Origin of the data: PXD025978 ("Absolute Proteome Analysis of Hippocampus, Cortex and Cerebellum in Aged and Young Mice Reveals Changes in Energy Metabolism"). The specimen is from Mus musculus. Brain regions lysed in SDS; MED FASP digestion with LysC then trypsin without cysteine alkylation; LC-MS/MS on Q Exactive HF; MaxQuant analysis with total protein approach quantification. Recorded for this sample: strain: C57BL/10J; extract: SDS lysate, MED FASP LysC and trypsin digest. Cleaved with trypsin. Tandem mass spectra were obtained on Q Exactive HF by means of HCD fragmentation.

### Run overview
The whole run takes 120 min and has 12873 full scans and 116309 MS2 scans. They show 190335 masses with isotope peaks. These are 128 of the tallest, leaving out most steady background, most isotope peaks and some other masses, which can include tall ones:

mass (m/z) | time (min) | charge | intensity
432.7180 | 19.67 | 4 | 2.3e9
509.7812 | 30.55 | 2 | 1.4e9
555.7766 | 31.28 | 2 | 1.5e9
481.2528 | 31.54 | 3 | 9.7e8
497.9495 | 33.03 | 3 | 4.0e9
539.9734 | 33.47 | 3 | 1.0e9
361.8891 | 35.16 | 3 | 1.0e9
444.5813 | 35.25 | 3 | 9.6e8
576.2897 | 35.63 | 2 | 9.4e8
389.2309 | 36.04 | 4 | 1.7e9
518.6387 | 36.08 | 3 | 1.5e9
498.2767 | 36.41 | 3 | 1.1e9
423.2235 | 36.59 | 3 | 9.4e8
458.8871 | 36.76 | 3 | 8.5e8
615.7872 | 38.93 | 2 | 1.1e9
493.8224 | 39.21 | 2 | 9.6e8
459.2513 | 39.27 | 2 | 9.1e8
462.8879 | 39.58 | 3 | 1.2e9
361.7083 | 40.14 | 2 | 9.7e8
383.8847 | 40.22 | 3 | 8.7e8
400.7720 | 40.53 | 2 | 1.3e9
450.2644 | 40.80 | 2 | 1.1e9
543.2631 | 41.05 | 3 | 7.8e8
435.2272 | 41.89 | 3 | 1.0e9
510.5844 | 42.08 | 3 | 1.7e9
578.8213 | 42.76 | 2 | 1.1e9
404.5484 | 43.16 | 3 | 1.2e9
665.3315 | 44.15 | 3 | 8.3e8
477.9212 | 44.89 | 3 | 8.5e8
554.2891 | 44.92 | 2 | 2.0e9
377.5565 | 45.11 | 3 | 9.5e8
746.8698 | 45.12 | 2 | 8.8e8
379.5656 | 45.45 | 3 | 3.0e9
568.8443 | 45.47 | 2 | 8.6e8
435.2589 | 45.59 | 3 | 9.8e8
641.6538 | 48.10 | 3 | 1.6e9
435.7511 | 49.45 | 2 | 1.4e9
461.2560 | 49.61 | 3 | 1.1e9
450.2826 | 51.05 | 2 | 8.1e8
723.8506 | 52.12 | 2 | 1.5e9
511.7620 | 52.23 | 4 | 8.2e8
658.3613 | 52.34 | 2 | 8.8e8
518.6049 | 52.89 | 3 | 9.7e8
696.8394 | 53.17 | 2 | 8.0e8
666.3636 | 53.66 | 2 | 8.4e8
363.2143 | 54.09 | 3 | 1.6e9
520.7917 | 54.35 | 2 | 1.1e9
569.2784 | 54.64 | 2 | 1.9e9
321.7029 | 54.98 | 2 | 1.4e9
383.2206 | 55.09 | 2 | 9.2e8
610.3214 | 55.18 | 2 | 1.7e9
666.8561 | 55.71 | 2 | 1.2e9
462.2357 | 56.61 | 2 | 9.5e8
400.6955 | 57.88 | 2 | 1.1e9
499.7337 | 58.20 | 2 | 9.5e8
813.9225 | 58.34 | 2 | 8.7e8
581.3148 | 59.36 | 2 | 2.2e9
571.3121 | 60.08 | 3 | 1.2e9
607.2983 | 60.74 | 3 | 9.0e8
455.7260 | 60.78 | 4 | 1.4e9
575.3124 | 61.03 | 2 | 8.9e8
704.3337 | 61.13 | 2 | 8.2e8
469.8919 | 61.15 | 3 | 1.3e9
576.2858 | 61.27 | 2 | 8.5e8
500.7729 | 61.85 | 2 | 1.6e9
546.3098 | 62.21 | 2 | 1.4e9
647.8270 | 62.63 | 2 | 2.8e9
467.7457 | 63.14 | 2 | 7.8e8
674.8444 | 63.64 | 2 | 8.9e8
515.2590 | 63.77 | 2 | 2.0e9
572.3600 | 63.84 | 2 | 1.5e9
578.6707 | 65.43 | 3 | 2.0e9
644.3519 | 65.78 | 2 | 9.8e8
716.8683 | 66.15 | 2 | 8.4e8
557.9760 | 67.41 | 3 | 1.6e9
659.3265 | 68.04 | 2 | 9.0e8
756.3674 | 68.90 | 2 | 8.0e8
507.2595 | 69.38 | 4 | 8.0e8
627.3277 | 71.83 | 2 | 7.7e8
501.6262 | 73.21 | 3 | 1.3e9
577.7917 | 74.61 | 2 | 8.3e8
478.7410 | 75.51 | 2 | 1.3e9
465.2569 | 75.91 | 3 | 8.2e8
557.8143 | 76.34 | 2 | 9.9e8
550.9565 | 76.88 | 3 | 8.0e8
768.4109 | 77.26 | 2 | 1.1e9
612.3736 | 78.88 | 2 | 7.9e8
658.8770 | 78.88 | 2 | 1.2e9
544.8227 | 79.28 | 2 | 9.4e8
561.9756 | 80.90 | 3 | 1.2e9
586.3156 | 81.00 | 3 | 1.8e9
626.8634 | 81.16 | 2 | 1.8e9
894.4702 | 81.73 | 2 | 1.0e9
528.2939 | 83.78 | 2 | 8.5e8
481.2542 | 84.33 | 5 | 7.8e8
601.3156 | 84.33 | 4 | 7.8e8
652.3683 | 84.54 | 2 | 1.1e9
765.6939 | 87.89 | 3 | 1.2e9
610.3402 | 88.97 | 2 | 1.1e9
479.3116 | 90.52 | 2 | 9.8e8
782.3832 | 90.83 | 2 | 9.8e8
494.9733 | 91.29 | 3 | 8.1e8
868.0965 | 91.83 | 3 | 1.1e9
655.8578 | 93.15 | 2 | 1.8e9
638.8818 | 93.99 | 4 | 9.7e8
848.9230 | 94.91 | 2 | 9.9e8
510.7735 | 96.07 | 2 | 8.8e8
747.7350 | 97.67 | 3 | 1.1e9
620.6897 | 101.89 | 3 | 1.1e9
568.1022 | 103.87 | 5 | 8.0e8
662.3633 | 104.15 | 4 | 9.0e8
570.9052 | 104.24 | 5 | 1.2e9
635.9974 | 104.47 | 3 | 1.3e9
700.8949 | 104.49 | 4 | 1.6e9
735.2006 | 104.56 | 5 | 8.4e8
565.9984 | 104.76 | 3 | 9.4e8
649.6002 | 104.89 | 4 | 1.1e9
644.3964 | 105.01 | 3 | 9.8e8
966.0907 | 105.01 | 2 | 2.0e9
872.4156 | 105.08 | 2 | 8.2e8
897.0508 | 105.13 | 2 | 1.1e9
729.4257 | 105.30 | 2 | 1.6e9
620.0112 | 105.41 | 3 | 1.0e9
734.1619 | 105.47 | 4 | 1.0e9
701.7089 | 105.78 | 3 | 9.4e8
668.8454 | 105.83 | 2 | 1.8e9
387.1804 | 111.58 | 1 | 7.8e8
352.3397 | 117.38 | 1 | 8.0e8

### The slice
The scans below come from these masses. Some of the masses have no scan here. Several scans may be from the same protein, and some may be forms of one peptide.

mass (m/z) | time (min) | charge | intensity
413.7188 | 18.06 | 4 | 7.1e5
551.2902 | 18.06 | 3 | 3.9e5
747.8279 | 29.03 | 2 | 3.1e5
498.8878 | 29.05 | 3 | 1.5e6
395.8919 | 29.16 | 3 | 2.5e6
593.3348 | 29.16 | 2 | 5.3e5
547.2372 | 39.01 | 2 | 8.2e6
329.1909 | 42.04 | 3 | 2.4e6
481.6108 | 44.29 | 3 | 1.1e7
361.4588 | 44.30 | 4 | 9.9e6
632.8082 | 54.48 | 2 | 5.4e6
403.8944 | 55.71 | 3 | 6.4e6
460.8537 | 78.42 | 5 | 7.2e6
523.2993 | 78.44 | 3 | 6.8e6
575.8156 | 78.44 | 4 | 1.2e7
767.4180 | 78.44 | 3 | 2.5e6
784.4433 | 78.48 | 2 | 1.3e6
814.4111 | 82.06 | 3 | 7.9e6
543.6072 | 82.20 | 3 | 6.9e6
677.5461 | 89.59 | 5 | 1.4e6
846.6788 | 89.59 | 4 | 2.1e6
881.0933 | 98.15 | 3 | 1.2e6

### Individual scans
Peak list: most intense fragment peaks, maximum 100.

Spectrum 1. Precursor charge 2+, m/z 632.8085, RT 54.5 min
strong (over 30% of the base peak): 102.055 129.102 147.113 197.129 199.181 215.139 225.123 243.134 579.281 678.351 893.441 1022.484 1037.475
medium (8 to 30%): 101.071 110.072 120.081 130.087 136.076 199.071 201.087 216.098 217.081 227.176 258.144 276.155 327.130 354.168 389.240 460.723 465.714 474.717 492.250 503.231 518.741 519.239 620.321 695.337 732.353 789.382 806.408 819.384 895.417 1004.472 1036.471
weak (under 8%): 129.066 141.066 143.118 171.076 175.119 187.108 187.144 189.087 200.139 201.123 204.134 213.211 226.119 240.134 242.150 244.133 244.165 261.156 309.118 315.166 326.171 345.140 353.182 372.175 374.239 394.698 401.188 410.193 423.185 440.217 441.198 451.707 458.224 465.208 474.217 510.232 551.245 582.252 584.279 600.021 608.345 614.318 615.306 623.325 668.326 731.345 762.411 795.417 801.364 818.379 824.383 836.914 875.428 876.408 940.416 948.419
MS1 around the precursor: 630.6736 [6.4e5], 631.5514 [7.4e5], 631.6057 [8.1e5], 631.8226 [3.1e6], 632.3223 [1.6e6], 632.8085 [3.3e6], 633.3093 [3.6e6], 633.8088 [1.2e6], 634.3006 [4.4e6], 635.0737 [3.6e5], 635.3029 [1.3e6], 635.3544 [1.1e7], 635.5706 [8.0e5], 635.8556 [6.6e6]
Peak annotations:
mz,ion
147.113,y1
276.155,y2
389.240,y3
492.250,y4
579.281,y5
678.351,y6
806.408,y7
893.441,y8
1022.484,y9
243.134,b2
372.175,b3
129.102,y1-H2O
130.087,y1-NH3
258.144,y2-H2O
789.382,y7-NH3
875.428,y8-H2O
876.408,y8-NH3
1004.472,y9-H2O
503.231,y9-NH3++
225.123,b2-H2O
354.168,b3-H2O
441.198,b4-H2O
668.326,b6-H2O
102.055,a1
215.139,a2
187.108,internal VS
189.087,internal ES-CO
199.071,internal ES-H2O
216.098,internal SQ
217.081,internal ES
315.166,internal SQV
327.130,internal ESQ-H2O
345.140,internal ESQ
458.224,internal LESQ
101.071,immonium Q
Proposed peptide: ELESQVSCLEK (prob. 99%)
Source protein: Ribosome-binding protein 1 (Rrbp1, Q99PL5)

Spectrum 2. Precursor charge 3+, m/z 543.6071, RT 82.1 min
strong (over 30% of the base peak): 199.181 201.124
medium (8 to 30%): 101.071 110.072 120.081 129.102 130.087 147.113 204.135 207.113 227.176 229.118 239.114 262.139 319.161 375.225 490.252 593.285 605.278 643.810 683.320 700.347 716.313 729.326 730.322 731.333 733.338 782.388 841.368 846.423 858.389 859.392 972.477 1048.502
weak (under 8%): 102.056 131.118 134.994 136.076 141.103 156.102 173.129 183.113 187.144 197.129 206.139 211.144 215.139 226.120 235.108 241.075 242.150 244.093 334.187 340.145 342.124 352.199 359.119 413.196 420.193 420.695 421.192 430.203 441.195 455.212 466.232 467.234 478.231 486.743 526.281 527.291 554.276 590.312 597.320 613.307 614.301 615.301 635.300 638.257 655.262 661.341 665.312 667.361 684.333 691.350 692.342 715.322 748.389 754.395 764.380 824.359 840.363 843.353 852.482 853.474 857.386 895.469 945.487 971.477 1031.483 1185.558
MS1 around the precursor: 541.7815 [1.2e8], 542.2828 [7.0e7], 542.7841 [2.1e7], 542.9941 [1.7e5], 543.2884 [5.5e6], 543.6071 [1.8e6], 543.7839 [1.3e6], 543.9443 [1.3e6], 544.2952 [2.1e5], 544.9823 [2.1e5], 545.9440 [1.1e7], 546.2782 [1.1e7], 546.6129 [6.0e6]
Peak annotations:
mz,ion
147.113,y1
262.139,y2
375.225,y3
490.252,y4
605.278,y5
733.338,y6
846.423,y7
945.487,y8
1048.502,y9
1185.558,y10
593.285,y10++
643.810,y11++
700.347,y12++
467.234,y12+++
229.118,b2
683.320,b6
782.388,b7
895.469,b8
129.102,y1-H2O
130.087,y1-NH3
715.322,y6-H2O
716.313,y6-NH3
1031.483,y9-NH3
635.300,y11-NH3++
691.350,y12-H2O++
665.312,b6-H2O
764.380,b7-H2O
201.124,a2
754.395,a7
187.144,internal LT-CO
197.129,internal LT-H2O
199.181,internal LL-CO
215.139,internal LT
227.176,internal LL
239.114,internal TH
241.075,internal HC
242.150,internal IQ
244.093,internal QD
334.187,internal LTH-H2O
340.145,internal HCV
342.124,internal THC
352.199,internal LTH
359.119,internal QDD
441.195,internal THCV
455.212,internal LTHC
101.071,immonium Q
110.072,immonium H
Proposed peptide: DLLTHCVIQDDLDK picked at isotope +1 (prob. 99%)
Source protein: Acyl-coenzyme A thioesterase 11 (Acot11, Q8VHQ9)

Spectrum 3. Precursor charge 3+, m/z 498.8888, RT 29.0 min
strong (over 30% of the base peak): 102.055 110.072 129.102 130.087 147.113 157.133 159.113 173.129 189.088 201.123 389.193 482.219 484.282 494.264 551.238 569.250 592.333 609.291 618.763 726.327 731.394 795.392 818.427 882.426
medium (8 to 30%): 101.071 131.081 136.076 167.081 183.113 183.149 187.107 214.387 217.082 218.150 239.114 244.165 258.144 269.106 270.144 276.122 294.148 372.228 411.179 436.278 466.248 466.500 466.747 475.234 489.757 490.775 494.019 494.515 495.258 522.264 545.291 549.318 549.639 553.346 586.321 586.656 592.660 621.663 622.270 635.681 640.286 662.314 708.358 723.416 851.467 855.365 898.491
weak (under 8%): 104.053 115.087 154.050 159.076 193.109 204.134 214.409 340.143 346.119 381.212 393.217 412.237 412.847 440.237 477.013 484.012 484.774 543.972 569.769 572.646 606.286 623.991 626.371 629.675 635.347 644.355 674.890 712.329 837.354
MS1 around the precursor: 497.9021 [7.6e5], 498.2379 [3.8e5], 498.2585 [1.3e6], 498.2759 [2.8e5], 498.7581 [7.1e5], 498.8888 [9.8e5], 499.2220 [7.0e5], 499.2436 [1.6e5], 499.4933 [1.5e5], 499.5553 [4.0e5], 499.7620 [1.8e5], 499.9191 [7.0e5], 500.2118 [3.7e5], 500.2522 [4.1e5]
Peak annotations:
mz,ion
147.113,y1
218.150,y2
381.212,y3
495.258,y4
726.327,y6
855.365,y7
269.106,b2
340.143,b3
411.179,b4
482.219,b5
569.250,b6
640.286,b7
129.102,y1-H2O
130.087,y1-NH3
201.123,y2-NH3
606.286,y5-NH3
837.354,y7-H2O
551.238,b6-H2O
276.122,b6-H2O++
622.270,b7-H2O
346.119,internal CQN
101.071,immonium Q
102.055,immonium E
104.053,immonium M
110.072,immonium H
136.076,immonium Y
Proposed peptide: HMAAASAECQNYAK (prob. 99%)
Source protein: Ribosome-binding protein 1 (Rrbp1, Q99PL5)

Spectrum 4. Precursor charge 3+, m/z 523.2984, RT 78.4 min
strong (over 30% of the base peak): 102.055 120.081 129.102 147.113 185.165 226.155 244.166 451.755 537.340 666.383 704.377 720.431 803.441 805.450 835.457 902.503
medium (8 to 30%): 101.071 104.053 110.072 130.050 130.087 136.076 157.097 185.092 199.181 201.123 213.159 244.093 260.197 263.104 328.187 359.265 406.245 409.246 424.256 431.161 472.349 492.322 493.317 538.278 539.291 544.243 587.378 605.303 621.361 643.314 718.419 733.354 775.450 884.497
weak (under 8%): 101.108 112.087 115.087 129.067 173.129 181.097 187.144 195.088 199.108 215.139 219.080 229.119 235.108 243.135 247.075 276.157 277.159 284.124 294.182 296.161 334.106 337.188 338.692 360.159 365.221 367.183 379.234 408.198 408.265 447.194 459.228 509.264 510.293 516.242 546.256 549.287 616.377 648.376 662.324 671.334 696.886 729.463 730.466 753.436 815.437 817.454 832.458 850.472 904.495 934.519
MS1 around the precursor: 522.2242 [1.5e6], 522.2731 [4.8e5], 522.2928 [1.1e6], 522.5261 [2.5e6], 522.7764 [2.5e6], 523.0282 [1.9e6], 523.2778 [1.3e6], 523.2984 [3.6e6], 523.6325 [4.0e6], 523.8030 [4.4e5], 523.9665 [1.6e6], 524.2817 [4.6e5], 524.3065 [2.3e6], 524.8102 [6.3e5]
Peak annotations:
mz,ion
147.113,y1
260.197,y2
359.265,y3
472.349,y4
587.378,y5
718.419,y6
805.450,y7
902.503,y8
451.755,y8++
226.155,b2
424.256,b4
537.340,b5
666.383,b6
850.472,b8
129.102,y1-H2O
130.087,y1-NH3
884.497,y8-H2O
406.245,b4-H2O
648.376,b6-H2O
832.458,b8-H2O
101.108,a1
296.161,internal PPT
328.187,internal DIV
334.106,internal SMD
360.159,internal MDI
409.246,internal PPTL
431.161,internal PSMD
447.194,internal SMDI
459.228,internal MDIV
544.243,internal PSMDI
643.314,internal PSMDIV
102.055,immonium E
104.053,immonium M
Proposed peptide: KPPTLEPSMDIVLK (prob. 99%)
Source protein: Ribosome-binding protein 1 (Rrbp1, Q99PL5)

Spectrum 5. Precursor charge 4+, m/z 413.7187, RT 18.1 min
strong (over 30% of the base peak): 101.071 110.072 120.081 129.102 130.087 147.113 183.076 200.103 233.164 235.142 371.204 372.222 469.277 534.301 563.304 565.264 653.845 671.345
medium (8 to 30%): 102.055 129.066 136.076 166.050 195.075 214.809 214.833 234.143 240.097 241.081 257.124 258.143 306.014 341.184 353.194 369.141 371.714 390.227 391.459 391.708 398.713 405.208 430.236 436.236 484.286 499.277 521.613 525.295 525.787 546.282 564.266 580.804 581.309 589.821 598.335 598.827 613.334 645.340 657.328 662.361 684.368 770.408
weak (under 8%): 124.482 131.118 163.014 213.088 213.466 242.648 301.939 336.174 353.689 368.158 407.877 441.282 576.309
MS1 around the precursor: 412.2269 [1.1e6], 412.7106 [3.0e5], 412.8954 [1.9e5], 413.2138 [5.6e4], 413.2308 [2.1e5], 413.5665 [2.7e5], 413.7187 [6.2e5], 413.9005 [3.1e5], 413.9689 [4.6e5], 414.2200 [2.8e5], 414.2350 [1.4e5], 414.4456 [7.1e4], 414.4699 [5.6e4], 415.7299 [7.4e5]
Peak annotations:
mz,ion
147.113,y1
234.143,y2
371.204,y3
484.286,y4
242.648,y4++
613.334,y5
684.368,y6
534.301,y9++
598.335,y10++
662.361,y11++
200.103,b2
129.102,y1-H2O
130.087,y1-NH3
353.194,y3-H2O
525.295,y9-H2O++
525.787,y9-NH3++
589.821,y10-NH3++
653.845,y11-NH3++
183.076,b2-NH3
101.071,immonium Q
102.055,immonium E
110.072,immonium H
Proposed peptide: AQEQQQRVAELHSK (prob. 99%)
Source protein: Ribosome-binding protein 1 (Rrbp1, Q99PL5)

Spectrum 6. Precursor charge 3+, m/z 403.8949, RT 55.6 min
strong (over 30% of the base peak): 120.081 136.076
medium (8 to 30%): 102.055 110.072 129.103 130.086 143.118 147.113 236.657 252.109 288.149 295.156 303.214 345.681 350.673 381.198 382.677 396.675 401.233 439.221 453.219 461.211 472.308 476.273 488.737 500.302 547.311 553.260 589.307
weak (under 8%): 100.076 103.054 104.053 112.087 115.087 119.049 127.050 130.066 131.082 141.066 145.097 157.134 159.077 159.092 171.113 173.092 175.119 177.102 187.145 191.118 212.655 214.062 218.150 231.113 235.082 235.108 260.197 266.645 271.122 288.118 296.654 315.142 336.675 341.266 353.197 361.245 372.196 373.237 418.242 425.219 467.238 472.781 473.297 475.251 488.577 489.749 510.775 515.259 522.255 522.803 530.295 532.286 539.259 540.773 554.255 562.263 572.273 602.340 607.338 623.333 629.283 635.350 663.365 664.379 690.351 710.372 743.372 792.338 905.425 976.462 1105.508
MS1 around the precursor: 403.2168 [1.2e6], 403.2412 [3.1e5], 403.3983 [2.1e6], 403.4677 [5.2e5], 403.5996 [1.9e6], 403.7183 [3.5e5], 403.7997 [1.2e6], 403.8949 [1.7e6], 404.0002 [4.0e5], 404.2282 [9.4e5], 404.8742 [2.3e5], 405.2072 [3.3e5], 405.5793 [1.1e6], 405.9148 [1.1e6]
Peak annotations:
mz,ion
147.113,y1
260.197,y2
361.245,y3
476.273,y4
547.311,y5
710.372,y6
288.149,b2
401.233,b3
500.302,b4
663.365,b5
425.219,b7++
532.286,b9++
129.103,y1-H2O
130.086,y1-NH3
271.122,b2-NH3
373.237,a3
472.308,a4
288.118,internal ADT
104.053,immonium M
112.087,immonium R-NH3
136.076,immonium Y
Proposed peptide: MRLVYADTIK (prob. 99%)
Source protein: Acyl-coenzyme A thioesterase 11 (Acot11, Q8VHQ9)
Apparently also in the isolation window: GDYHRYLAEFATGNDRK (5+), giving y2 303.214, y3 418.242, y5 589.307, b5 629.283, y6 690.351, b6 792.338, b7 905.425, b8 976.462, b9 1105.508

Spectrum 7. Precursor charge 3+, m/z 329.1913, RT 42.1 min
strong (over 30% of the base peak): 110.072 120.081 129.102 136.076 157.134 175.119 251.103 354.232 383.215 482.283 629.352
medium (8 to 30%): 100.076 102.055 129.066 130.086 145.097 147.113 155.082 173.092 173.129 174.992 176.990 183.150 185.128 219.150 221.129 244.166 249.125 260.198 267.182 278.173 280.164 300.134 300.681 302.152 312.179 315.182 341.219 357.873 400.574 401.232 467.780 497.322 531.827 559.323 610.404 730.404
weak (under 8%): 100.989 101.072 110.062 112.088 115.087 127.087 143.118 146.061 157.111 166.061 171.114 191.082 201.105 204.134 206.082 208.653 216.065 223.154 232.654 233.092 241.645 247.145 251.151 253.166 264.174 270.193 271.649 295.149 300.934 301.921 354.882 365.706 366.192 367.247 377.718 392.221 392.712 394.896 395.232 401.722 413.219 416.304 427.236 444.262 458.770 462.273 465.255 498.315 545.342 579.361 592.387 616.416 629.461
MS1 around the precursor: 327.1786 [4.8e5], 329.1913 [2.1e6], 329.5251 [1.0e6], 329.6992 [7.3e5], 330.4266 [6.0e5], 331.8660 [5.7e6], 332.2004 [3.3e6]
Peak annotations:
mz,ion
175.119,y1
312.179,y2
383.215,y3
482.283,y4
241.645,y4++
629.352,y5
315.182,y5++
730.404,y6
365.706,y6++
185.128,b2
295.149,y2-NH3
366.192,y3-NH3
465.255,y4-NH3
392.221,y7-H2O++
392.712,y7-NH3++
157.134,a2
143.118,internal VA-CO
145.097,internal AT-CO
155.082,internal AT-H2O
171.114,internal VA
173.092,internal AT
219.150,internal FV-CO
221.129,internal TF-CO
247.145,internal FV
249.125,internal TF
110.072,immonium H
112.088,immonium R-NH3
120.081,immonium F
Proposed peptide: ALATFVAHR (prob. 99%)
Source protein: Acyl-coenzyme A thioesterase 11 (Acot11, Q8VHQ9)

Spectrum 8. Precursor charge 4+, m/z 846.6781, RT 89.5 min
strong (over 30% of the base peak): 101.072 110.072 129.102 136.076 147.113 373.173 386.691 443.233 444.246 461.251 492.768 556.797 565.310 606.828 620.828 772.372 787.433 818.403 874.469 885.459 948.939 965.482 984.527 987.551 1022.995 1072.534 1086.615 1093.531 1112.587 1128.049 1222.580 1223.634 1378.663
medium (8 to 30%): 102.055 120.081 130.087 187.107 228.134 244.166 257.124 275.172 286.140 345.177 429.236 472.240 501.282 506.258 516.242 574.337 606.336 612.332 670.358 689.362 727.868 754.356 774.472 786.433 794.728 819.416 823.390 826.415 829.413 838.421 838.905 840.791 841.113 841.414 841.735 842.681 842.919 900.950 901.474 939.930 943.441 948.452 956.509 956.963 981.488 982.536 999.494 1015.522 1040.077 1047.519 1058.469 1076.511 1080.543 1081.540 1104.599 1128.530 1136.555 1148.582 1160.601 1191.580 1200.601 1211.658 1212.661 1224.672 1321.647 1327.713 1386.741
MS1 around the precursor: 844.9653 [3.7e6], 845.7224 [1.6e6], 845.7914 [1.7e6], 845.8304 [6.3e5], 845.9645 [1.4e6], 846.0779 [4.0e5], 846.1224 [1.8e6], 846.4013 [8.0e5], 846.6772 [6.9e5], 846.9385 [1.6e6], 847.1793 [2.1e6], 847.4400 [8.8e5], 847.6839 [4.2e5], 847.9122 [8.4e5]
Peak annotations:
mz,ion
147.113,y1
506.258,y5
787.433,y8
874.469,y9
987.551,y10
1086.615,y11
1386.741,y13
965.482,y18++
1022.995,y19++
1072.534,y20++
1136.555,y21++
1200.601,y22++
772.372,b6
386.691,b6++
885.459,b7
443.233,b7++
984.527,b8
492.768,b8++
1112.587,b9
556.797,b9++
620.828,b10++
670.358,b11++
727.868,b12++
999.494,b17++
129.102,y1-H2O
130.087,y1-NH3
345.177,y3-NH3
956.963,y18-NH3++
1128.049,y21-NH3++
1191.580,y22-H2O++
754.356,b6-H2O
429.236,a3
187.107,internal SV
228.134,internal VQ
257.124,internal QQ
101.072,immonium Q
102.055,immonium E
110.072,immonium H
136.076,immonium Y
Proposed peptide: HYRSVELVQQVDEDDAIYHVISPALSGNTK (prob. 99%)
Source protein: Acyl-coenzyme A thioesterase 11 (Acot11, Q8VHQ9)

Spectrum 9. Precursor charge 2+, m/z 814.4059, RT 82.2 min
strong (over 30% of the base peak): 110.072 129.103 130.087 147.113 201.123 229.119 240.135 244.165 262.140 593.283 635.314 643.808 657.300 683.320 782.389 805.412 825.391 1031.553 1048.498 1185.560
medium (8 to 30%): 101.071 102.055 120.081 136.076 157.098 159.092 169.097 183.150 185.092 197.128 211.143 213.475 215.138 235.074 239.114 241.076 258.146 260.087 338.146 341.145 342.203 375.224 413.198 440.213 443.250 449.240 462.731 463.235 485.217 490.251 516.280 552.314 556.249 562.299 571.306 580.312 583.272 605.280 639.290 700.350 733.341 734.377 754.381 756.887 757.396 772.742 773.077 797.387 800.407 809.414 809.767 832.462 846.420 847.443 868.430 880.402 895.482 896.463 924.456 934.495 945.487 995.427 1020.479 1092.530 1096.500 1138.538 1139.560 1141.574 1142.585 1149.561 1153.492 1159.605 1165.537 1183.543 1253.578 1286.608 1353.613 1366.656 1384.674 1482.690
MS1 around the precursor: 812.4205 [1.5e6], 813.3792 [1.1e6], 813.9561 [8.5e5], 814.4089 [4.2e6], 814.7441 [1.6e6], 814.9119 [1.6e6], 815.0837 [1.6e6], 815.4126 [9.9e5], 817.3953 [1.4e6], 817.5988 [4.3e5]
Peak annotations:
mz,ion
147.113,y1
262.140,y2
375.224,y3
490.251,y4
605.280,y5
733.341,y6
846.420,y7
945.487,y8
1048.498,y9
1185.560,y10
593.283,y10++
1286.608,y11
643.808,y11++
700.350,y12++
756.887,y13++
229.119,b2
342.203,b3
443.250,b4
580.312,b5
683.320,b6
782.389,b7
1253.578,b11
1366.656,b12
129.103,y1-H2O
130.087,y1-NH3
562.299,b5-H2O
201.123,a2
552.314,a5
197.128,internal LT-H2O
215.138,internal LT
239.114,internal TH
241.076,internal HC
101.071,immonium Q
110.072,immonium H
Proposed peptide: DLLTHCVIQDDLDK (prob. 99%)
Source protein: Acyl-coenzyme A thioesterase 11 (Acot11, Q8VHQ9)
Apparently also in the isolation window: AEHFATPAVGDSVQPSLVWSSQK (3+), giving b3 338.146, y4 449.240, b4 485.217, b5 556.249, y5 635.314, b6 657.300, b8 825.391, b9 924.456, y8 934.495, y9 1031.553, b11 1096.500, y10 1159.605, b12 1183.543

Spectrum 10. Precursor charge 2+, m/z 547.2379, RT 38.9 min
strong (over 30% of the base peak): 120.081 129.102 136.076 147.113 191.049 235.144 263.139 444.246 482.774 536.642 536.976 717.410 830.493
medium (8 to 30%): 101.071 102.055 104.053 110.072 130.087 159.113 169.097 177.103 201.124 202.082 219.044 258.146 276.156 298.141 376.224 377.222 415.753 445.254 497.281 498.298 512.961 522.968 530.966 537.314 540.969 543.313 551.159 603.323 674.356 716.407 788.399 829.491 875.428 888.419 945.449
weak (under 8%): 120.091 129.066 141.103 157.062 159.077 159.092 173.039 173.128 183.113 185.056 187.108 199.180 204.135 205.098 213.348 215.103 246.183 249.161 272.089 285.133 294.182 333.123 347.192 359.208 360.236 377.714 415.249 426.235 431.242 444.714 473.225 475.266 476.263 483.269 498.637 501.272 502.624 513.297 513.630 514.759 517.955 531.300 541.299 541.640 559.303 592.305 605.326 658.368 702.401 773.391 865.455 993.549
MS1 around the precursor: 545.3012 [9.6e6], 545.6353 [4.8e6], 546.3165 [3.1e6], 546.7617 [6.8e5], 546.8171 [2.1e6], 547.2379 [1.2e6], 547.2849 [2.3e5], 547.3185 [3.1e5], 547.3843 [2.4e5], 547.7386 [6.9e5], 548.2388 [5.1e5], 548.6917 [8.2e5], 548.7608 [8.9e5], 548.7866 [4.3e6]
Peak annotations:
mz,ion
147.113,y1
276.156,y2
347.192,y3
444.246,y4
543.313,y5
674.356,y6
788.399,y7
875.428,y8
219.044,b2
551.159,b5
129.102,y1-H2O
130.087,y1-NH3
258.146,y2-H2O
426.235,y4-H2O
191.049,a2
298.141,internal PAE
333.123,internal SNM
102.055,immonium E
104.053,immonium M
Proposed peptide: DCSNMVPAEK (prob. 99%)
Source protein: Acyl-coenzyme A thioesterase 11 (Acot11, Q8VHQ9)
Apparently also in the isolation window: VYLLQDGRK (2+), giving b2 263.139, y3 360.236, b3 376.224, y4 475.266, y5 603.323, y6 716.407, y7 829.491

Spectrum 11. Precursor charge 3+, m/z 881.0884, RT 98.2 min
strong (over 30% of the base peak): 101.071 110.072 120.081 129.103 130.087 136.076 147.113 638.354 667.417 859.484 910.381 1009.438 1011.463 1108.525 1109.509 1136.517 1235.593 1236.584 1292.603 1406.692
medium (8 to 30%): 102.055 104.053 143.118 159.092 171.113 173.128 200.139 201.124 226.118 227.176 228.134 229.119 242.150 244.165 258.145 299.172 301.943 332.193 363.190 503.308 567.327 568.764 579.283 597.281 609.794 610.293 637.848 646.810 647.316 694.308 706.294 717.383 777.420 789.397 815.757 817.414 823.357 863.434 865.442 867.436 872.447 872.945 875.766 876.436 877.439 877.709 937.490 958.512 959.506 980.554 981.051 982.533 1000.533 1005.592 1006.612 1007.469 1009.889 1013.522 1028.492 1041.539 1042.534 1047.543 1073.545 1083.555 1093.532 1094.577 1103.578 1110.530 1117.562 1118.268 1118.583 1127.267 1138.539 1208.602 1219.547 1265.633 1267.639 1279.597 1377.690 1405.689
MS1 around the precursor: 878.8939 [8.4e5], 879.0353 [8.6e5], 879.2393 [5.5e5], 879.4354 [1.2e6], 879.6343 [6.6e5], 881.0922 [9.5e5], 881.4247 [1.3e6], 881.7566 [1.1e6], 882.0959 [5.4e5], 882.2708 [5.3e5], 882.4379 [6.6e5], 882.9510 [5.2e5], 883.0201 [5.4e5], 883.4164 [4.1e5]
Peak annotations:
mz,ion
147.113,y1
363.190,y3
579.283,y5
694.308,y6
823.357,y7
910.381,y8
1009.438,y9
1108.525,y10
1236.584,y11
1406.692,y13
789.397,b7
876.436,b8
1007.469,b9
1136.517,b10
568.764,b10++
1235.593,b11
1292.603,b12
646.810,b12++
1405.689,b13
129.103,y1-H2O
130.087,y1-NH3
258.145,y2-H2O
1219.547,y11-NH3
609.794,b11-NH3++
299.172,internal GIQ
101.071,immonium Q
102.055,immonium E
104.053,immonium M
120.081,immonium F
610.293,b11-NH3++ iso1
Proposed peptide: VNRAFNSSMEVGIQVVSEDLCSEK (prob. 90%)
Source protein: Acyl-coenzyme A thioesterase 11 (Acot11, Q8VHQ9)

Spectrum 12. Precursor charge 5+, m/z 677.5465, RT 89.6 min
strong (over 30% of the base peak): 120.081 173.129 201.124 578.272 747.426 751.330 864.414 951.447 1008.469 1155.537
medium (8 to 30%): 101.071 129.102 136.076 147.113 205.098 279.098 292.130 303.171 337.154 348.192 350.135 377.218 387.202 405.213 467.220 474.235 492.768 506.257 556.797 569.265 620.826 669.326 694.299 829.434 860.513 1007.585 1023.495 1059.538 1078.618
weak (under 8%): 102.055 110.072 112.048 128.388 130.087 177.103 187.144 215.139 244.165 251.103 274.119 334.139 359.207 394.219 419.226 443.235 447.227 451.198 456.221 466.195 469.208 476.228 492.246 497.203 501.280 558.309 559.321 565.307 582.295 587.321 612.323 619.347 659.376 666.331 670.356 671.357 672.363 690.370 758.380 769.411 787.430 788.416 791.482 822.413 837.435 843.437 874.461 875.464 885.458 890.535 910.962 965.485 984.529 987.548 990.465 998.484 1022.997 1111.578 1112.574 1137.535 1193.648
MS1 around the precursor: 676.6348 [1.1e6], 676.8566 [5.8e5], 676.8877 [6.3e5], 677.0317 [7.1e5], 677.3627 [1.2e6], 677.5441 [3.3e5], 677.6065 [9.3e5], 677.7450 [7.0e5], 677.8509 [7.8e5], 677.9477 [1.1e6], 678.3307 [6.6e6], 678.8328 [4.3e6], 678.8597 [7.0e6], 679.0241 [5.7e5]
Same neutral mass as scan 8, in a different charge state and at about the same time. The peaks in common include scan 8's b11++, y1, y5, y8, y9, y10, y18++ and y19++.
Peak annotations:
mz,ion
147.113,y1
419.226,y4
506.257,y5
619.347,y6
690.370,y7
787.430,y8
394.219,y8++
874.461,y9
987.548,y10
843.437,y16++
965.485,y18++
1022.997,y19++
885.458,b7
443.235,b7++
984.529,b8
492.768,b8++
1112.574,b9
556.797,b9++
620.826,b10++
670.356,b11++
129.102,y1-H2O
130.087,y1-NH3
672.363,y7-H2O
769.411,y8-H2O
990.465,b17-H2O++
101.071,immonium Q
102.055,immonium E
110.072,immonium H
136.076,immonium Y
875.464,y9 iso1
1023.495,y19++ iso1
Proposed peptide: HYRSVELVQQVDEDDAIYHVISPALSGNTK (prob. 98%)
Source protein: Acyl-coenzyme A thioesterase 11 (Acot11, Q8VHQ9)

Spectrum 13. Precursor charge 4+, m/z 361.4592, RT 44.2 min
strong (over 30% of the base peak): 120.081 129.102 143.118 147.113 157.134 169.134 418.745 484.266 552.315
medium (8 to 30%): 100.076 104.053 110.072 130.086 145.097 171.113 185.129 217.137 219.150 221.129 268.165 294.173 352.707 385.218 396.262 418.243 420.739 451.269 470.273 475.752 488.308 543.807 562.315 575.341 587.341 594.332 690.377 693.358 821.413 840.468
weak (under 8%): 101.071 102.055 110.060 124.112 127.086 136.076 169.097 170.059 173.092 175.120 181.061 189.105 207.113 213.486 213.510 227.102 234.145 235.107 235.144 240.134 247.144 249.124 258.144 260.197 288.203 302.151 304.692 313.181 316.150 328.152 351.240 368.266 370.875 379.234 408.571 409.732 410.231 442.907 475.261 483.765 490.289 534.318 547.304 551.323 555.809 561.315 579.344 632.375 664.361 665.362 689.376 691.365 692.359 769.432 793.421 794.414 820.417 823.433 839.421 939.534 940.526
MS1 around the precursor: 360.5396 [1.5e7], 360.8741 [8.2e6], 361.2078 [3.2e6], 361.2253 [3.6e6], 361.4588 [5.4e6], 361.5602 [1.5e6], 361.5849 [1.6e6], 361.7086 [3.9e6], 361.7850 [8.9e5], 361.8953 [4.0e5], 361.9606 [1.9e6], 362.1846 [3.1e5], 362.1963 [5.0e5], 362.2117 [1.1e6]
Against scan 7, the neutral mass is about 457.26 Da heavier. Recurring here: that scan's b2. Moved by the same mass, divided by the ion's charge: that scan's y1 to 632.375 (y5 here), y2 to 769.432 (y6 here), y3 to 840.468 (y7 here), y4 to 939.534 (y8 here), y4++ to 470.273 (y8++ here).
Peak annotations:
mz,ion
147.113,y1
234.145,y2
632.375,y5
769.432,y6
385.218,y6++
840.468,y7
420.739,y7++
939.534,y8
470.273,y8++
543.807,y9++
594.332,y10++
185.129,b2
129.102,y1-H2O
130.086,y1-NH3
157.134,a2
102.055,immonium E
110.072,immonium H
120.081,immonium F
Proposed peptide: ALATFVAHRELSK (prob. 99%)
Source protein: Acyl-coenzyme A thioesterase 11 (Acot11, Q8VHQ9)

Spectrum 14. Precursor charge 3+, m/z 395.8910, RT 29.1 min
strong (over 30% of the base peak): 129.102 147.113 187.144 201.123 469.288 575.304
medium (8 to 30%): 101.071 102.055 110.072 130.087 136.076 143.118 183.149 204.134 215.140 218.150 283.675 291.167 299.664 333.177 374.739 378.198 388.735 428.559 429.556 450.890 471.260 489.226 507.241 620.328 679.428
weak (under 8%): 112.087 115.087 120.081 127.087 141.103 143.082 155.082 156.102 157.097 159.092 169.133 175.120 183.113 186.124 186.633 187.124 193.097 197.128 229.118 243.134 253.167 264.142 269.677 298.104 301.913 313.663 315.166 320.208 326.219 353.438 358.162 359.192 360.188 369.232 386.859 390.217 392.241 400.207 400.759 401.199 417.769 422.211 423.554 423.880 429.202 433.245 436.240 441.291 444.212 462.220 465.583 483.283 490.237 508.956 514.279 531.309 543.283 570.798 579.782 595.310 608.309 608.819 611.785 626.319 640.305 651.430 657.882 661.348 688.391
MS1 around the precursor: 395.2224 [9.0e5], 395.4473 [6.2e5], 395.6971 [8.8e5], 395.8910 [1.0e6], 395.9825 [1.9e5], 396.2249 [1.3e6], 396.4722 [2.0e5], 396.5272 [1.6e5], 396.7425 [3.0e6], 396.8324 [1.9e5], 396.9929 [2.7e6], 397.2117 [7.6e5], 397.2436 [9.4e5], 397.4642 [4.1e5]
Peak annotations:
mz,ion
147.113,y1
204.134,y2
291.167,y3
378.198,y4
507.241,y5
620.328,y6
359.192,y7++
469.288,b5
283.675,b6++
679.428,b7
129.102,y1-H2O
130.087,y1-NH3
186.124,y2-H2O
360.188,y4-H2O
489.226,y5-H2O
253.167,b2-NH3
127.087,b2-NH3++
441.291,a5
651.430,a7
390.217,parent-NH3+++
102.055,immonium E
112.087,immonium R-NH3
Proposed peptide: LRAAGPLESSGK (prob. 99%)
Source protein: Ribosome-binding protein 1 (Rrbp1, Q99PL5)

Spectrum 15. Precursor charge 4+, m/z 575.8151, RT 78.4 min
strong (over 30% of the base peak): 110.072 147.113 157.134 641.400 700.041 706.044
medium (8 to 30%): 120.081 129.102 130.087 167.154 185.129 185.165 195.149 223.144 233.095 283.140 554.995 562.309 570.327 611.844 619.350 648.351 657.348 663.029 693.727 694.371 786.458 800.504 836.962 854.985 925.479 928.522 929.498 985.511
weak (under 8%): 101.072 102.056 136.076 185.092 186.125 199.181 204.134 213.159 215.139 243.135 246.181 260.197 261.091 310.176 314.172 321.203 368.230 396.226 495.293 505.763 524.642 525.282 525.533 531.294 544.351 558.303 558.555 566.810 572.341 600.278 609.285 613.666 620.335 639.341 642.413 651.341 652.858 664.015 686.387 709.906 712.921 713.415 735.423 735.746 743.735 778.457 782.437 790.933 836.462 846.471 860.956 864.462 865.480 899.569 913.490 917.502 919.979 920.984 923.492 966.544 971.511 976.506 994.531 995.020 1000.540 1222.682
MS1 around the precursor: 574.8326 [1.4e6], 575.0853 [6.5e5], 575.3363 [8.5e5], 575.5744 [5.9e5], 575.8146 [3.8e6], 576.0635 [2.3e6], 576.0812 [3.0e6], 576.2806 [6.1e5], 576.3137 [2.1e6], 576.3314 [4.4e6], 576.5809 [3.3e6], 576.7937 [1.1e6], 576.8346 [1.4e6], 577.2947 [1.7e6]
Peak annotations:
mz,ion
147.113,y1
260.197,y2
800.504,y7
899.569,y8
712.921,y13++
786.458,y14++
524.642,y14+++
854.985,y15++
570.327,y15+++
928.522,y16++
619.350,y16+++
663.029,y17+++
706.044,y18+++
743.735,y19+++
185.129,b2
314.172,b3
129.102,y1-H2O
130.087,y1-NH3
846.471,y15-NH3++
157.134,a2
185.092,internal PS
185.165,internal LV-CO
213.159,internal LV
215.139,internal IE-CO
233.095,internal EM-CO
243.135,internal IE
261.091,internal EM
101.072,immonium Q
102.056,immonium E
110.072,immonium H
120.081,immonium F
Proposed peptide: AIEMFHFRGPSQVGDRLVLK (prob. 99%)
Source protein: Acyl-coenzyme A thioesterase 11 (Acot11, Q8VHQ9)

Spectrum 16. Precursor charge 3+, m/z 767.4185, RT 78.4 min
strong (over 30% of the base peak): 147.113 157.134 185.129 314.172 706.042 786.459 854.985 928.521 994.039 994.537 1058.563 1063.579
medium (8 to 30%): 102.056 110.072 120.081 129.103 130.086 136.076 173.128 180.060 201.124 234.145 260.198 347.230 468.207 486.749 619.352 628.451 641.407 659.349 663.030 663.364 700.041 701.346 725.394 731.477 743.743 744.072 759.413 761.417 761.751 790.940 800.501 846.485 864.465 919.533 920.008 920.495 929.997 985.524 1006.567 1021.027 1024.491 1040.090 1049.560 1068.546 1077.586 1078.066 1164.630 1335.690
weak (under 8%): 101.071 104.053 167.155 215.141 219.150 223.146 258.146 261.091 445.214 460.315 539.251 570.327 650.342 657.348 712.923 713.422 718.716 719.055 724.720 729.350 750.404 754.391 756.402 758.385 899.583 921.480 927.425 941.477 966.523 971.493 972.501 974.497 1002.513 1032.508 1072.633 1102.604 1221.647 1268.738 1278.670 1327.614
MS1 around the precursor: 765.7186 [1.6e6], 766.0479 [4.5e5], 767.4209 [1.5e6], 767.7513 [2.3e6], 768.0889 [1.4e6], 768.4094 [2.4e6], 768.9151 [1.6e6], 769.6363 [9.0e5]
Same neutral mass as scan 15, in a different charge state and at about the same time. Shared peaks include that scan's y7, y13++, y14++, y15++, y16++, y17+++, y18+++ and y19+++.
Peak annotations:
mz,ion
147.113,y1
260.198,y2
628.451,y5
800.501,y7
1268.738,y12
712.923,y13++
786.459,y14++
854.985,y15++
928.521,y16++
994.039,y17++
663.030,y17+++
1058.563,y18++
706.042,y18+++
743.743,y19+++
185.129,b2
314.172,b3
445.214,b4
729.350,b6
1032.508,b8
701.346,b12++
971.493,b17++
1021.027,b18++
129.103,y1-H2O
130.086,y1-NH3
920.008,y16-NH3++
985.524,y17-NH3++
1049.560,y18-H2O++
157.134,a2
761.417,parent-H2O+++
761.751,parent-NH3+++
261.091,internal EM
101.071,immonium Q
102.056,immonium E
104.053,immonium M
110.072,immonium H
120.081,immonium F
663.364,y17+++ iso1
713.422,y13++ iso1
744.072,y19+++ iso1
994.537,y17++ iso1
Proposed peptide: AIEMFHFRGPSQVGDRLVLK (prob. 99%)
Source protein: Acyl-coenzyme A thioesterase 11 (Acot11, Q8VHQ9)

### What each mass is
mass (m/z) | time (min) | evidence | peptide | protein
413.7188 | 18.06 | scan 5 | AQEQQQRVAELHSK | Rrbp1
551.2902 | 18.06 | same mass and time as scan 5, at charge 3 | AQEQQQRVAELHSK | Rrbp1
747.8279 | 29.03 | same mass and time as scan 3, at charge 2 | HMAAASAECQNYAK | Rrbp1
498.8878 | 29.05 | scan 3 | HMAAASAECQNYAK | Rrbp1
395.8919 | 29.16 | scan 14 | LRAAGPLESSGK | Rrbp1
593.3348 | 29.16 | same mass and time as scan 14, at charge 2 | LRAAGPLESSGK | Rrbp1
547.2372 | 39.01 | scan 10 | DCSNMVPAEK | Acot11
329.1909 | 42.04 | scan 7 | ALATFVAHR | Acot11
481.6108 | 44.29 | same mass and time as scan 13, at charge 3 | ALATFVAHRELSK | Acot11
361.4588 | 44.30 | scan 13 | ALATFVAHRELSK | Acot11
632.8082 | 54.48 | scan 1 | ELESQVSCLEK | Rrbp1
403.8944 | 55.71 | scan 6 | MRLVYADTIK | Acot11
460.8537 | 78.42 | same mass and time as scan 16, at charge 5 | AIEMFHFRGPSQVGDRLVLK | Acot11
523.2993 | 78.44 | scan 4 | KPPTLEPSMDIVLK | Rrbp1
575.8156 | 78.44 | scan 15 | AIEMFHFRGPSQVGDRLVLK | Acot11
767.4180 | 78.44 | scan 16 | AIEMFHFRGPSQVGDRLVLK | Acot11
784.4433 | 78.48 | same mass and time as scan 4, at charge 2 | KPPTLEPSMDIVLK | Rrbp1
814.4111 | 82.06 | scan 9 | DLLTHCVIQDDLDK | Acot11
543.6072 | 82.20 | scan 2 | DLLTHCVIQDDLDK picked at isotope +1 | Acot11
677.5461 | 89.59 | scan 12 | HYRSVELVQQVDEDDAIYHVISPALSGNTK | Acot11
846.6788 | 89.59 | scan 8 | HYRSVELVQQVDEDDAIYHVISPALSGNTK | Acot11
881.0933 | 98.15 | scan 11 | VNRAFNSSMEVGIQVVSEDLCSEK | Acot11

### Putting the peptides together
- Scans 1, 3, 4, 5 and 14: 5 peptides of Ribosome-binding protein 1 (Rrbp1, Q99PL5). These scans cover residues 1111-1124, 1191-1201, 1299-1312, 1407-1420 and 1527-1538 of its 1605 residues.
- Scans 2, 6, 7, 8, 9, 10, 11, 12, 13, 15 and 16: 8 peptides of Acyl-coenzyme A thioesterase 11 (Acot11, Q8VHQ9). These scans cover residues 117-140, 147-159, 185-218, 267-286 and 455-484 of its 594 residues.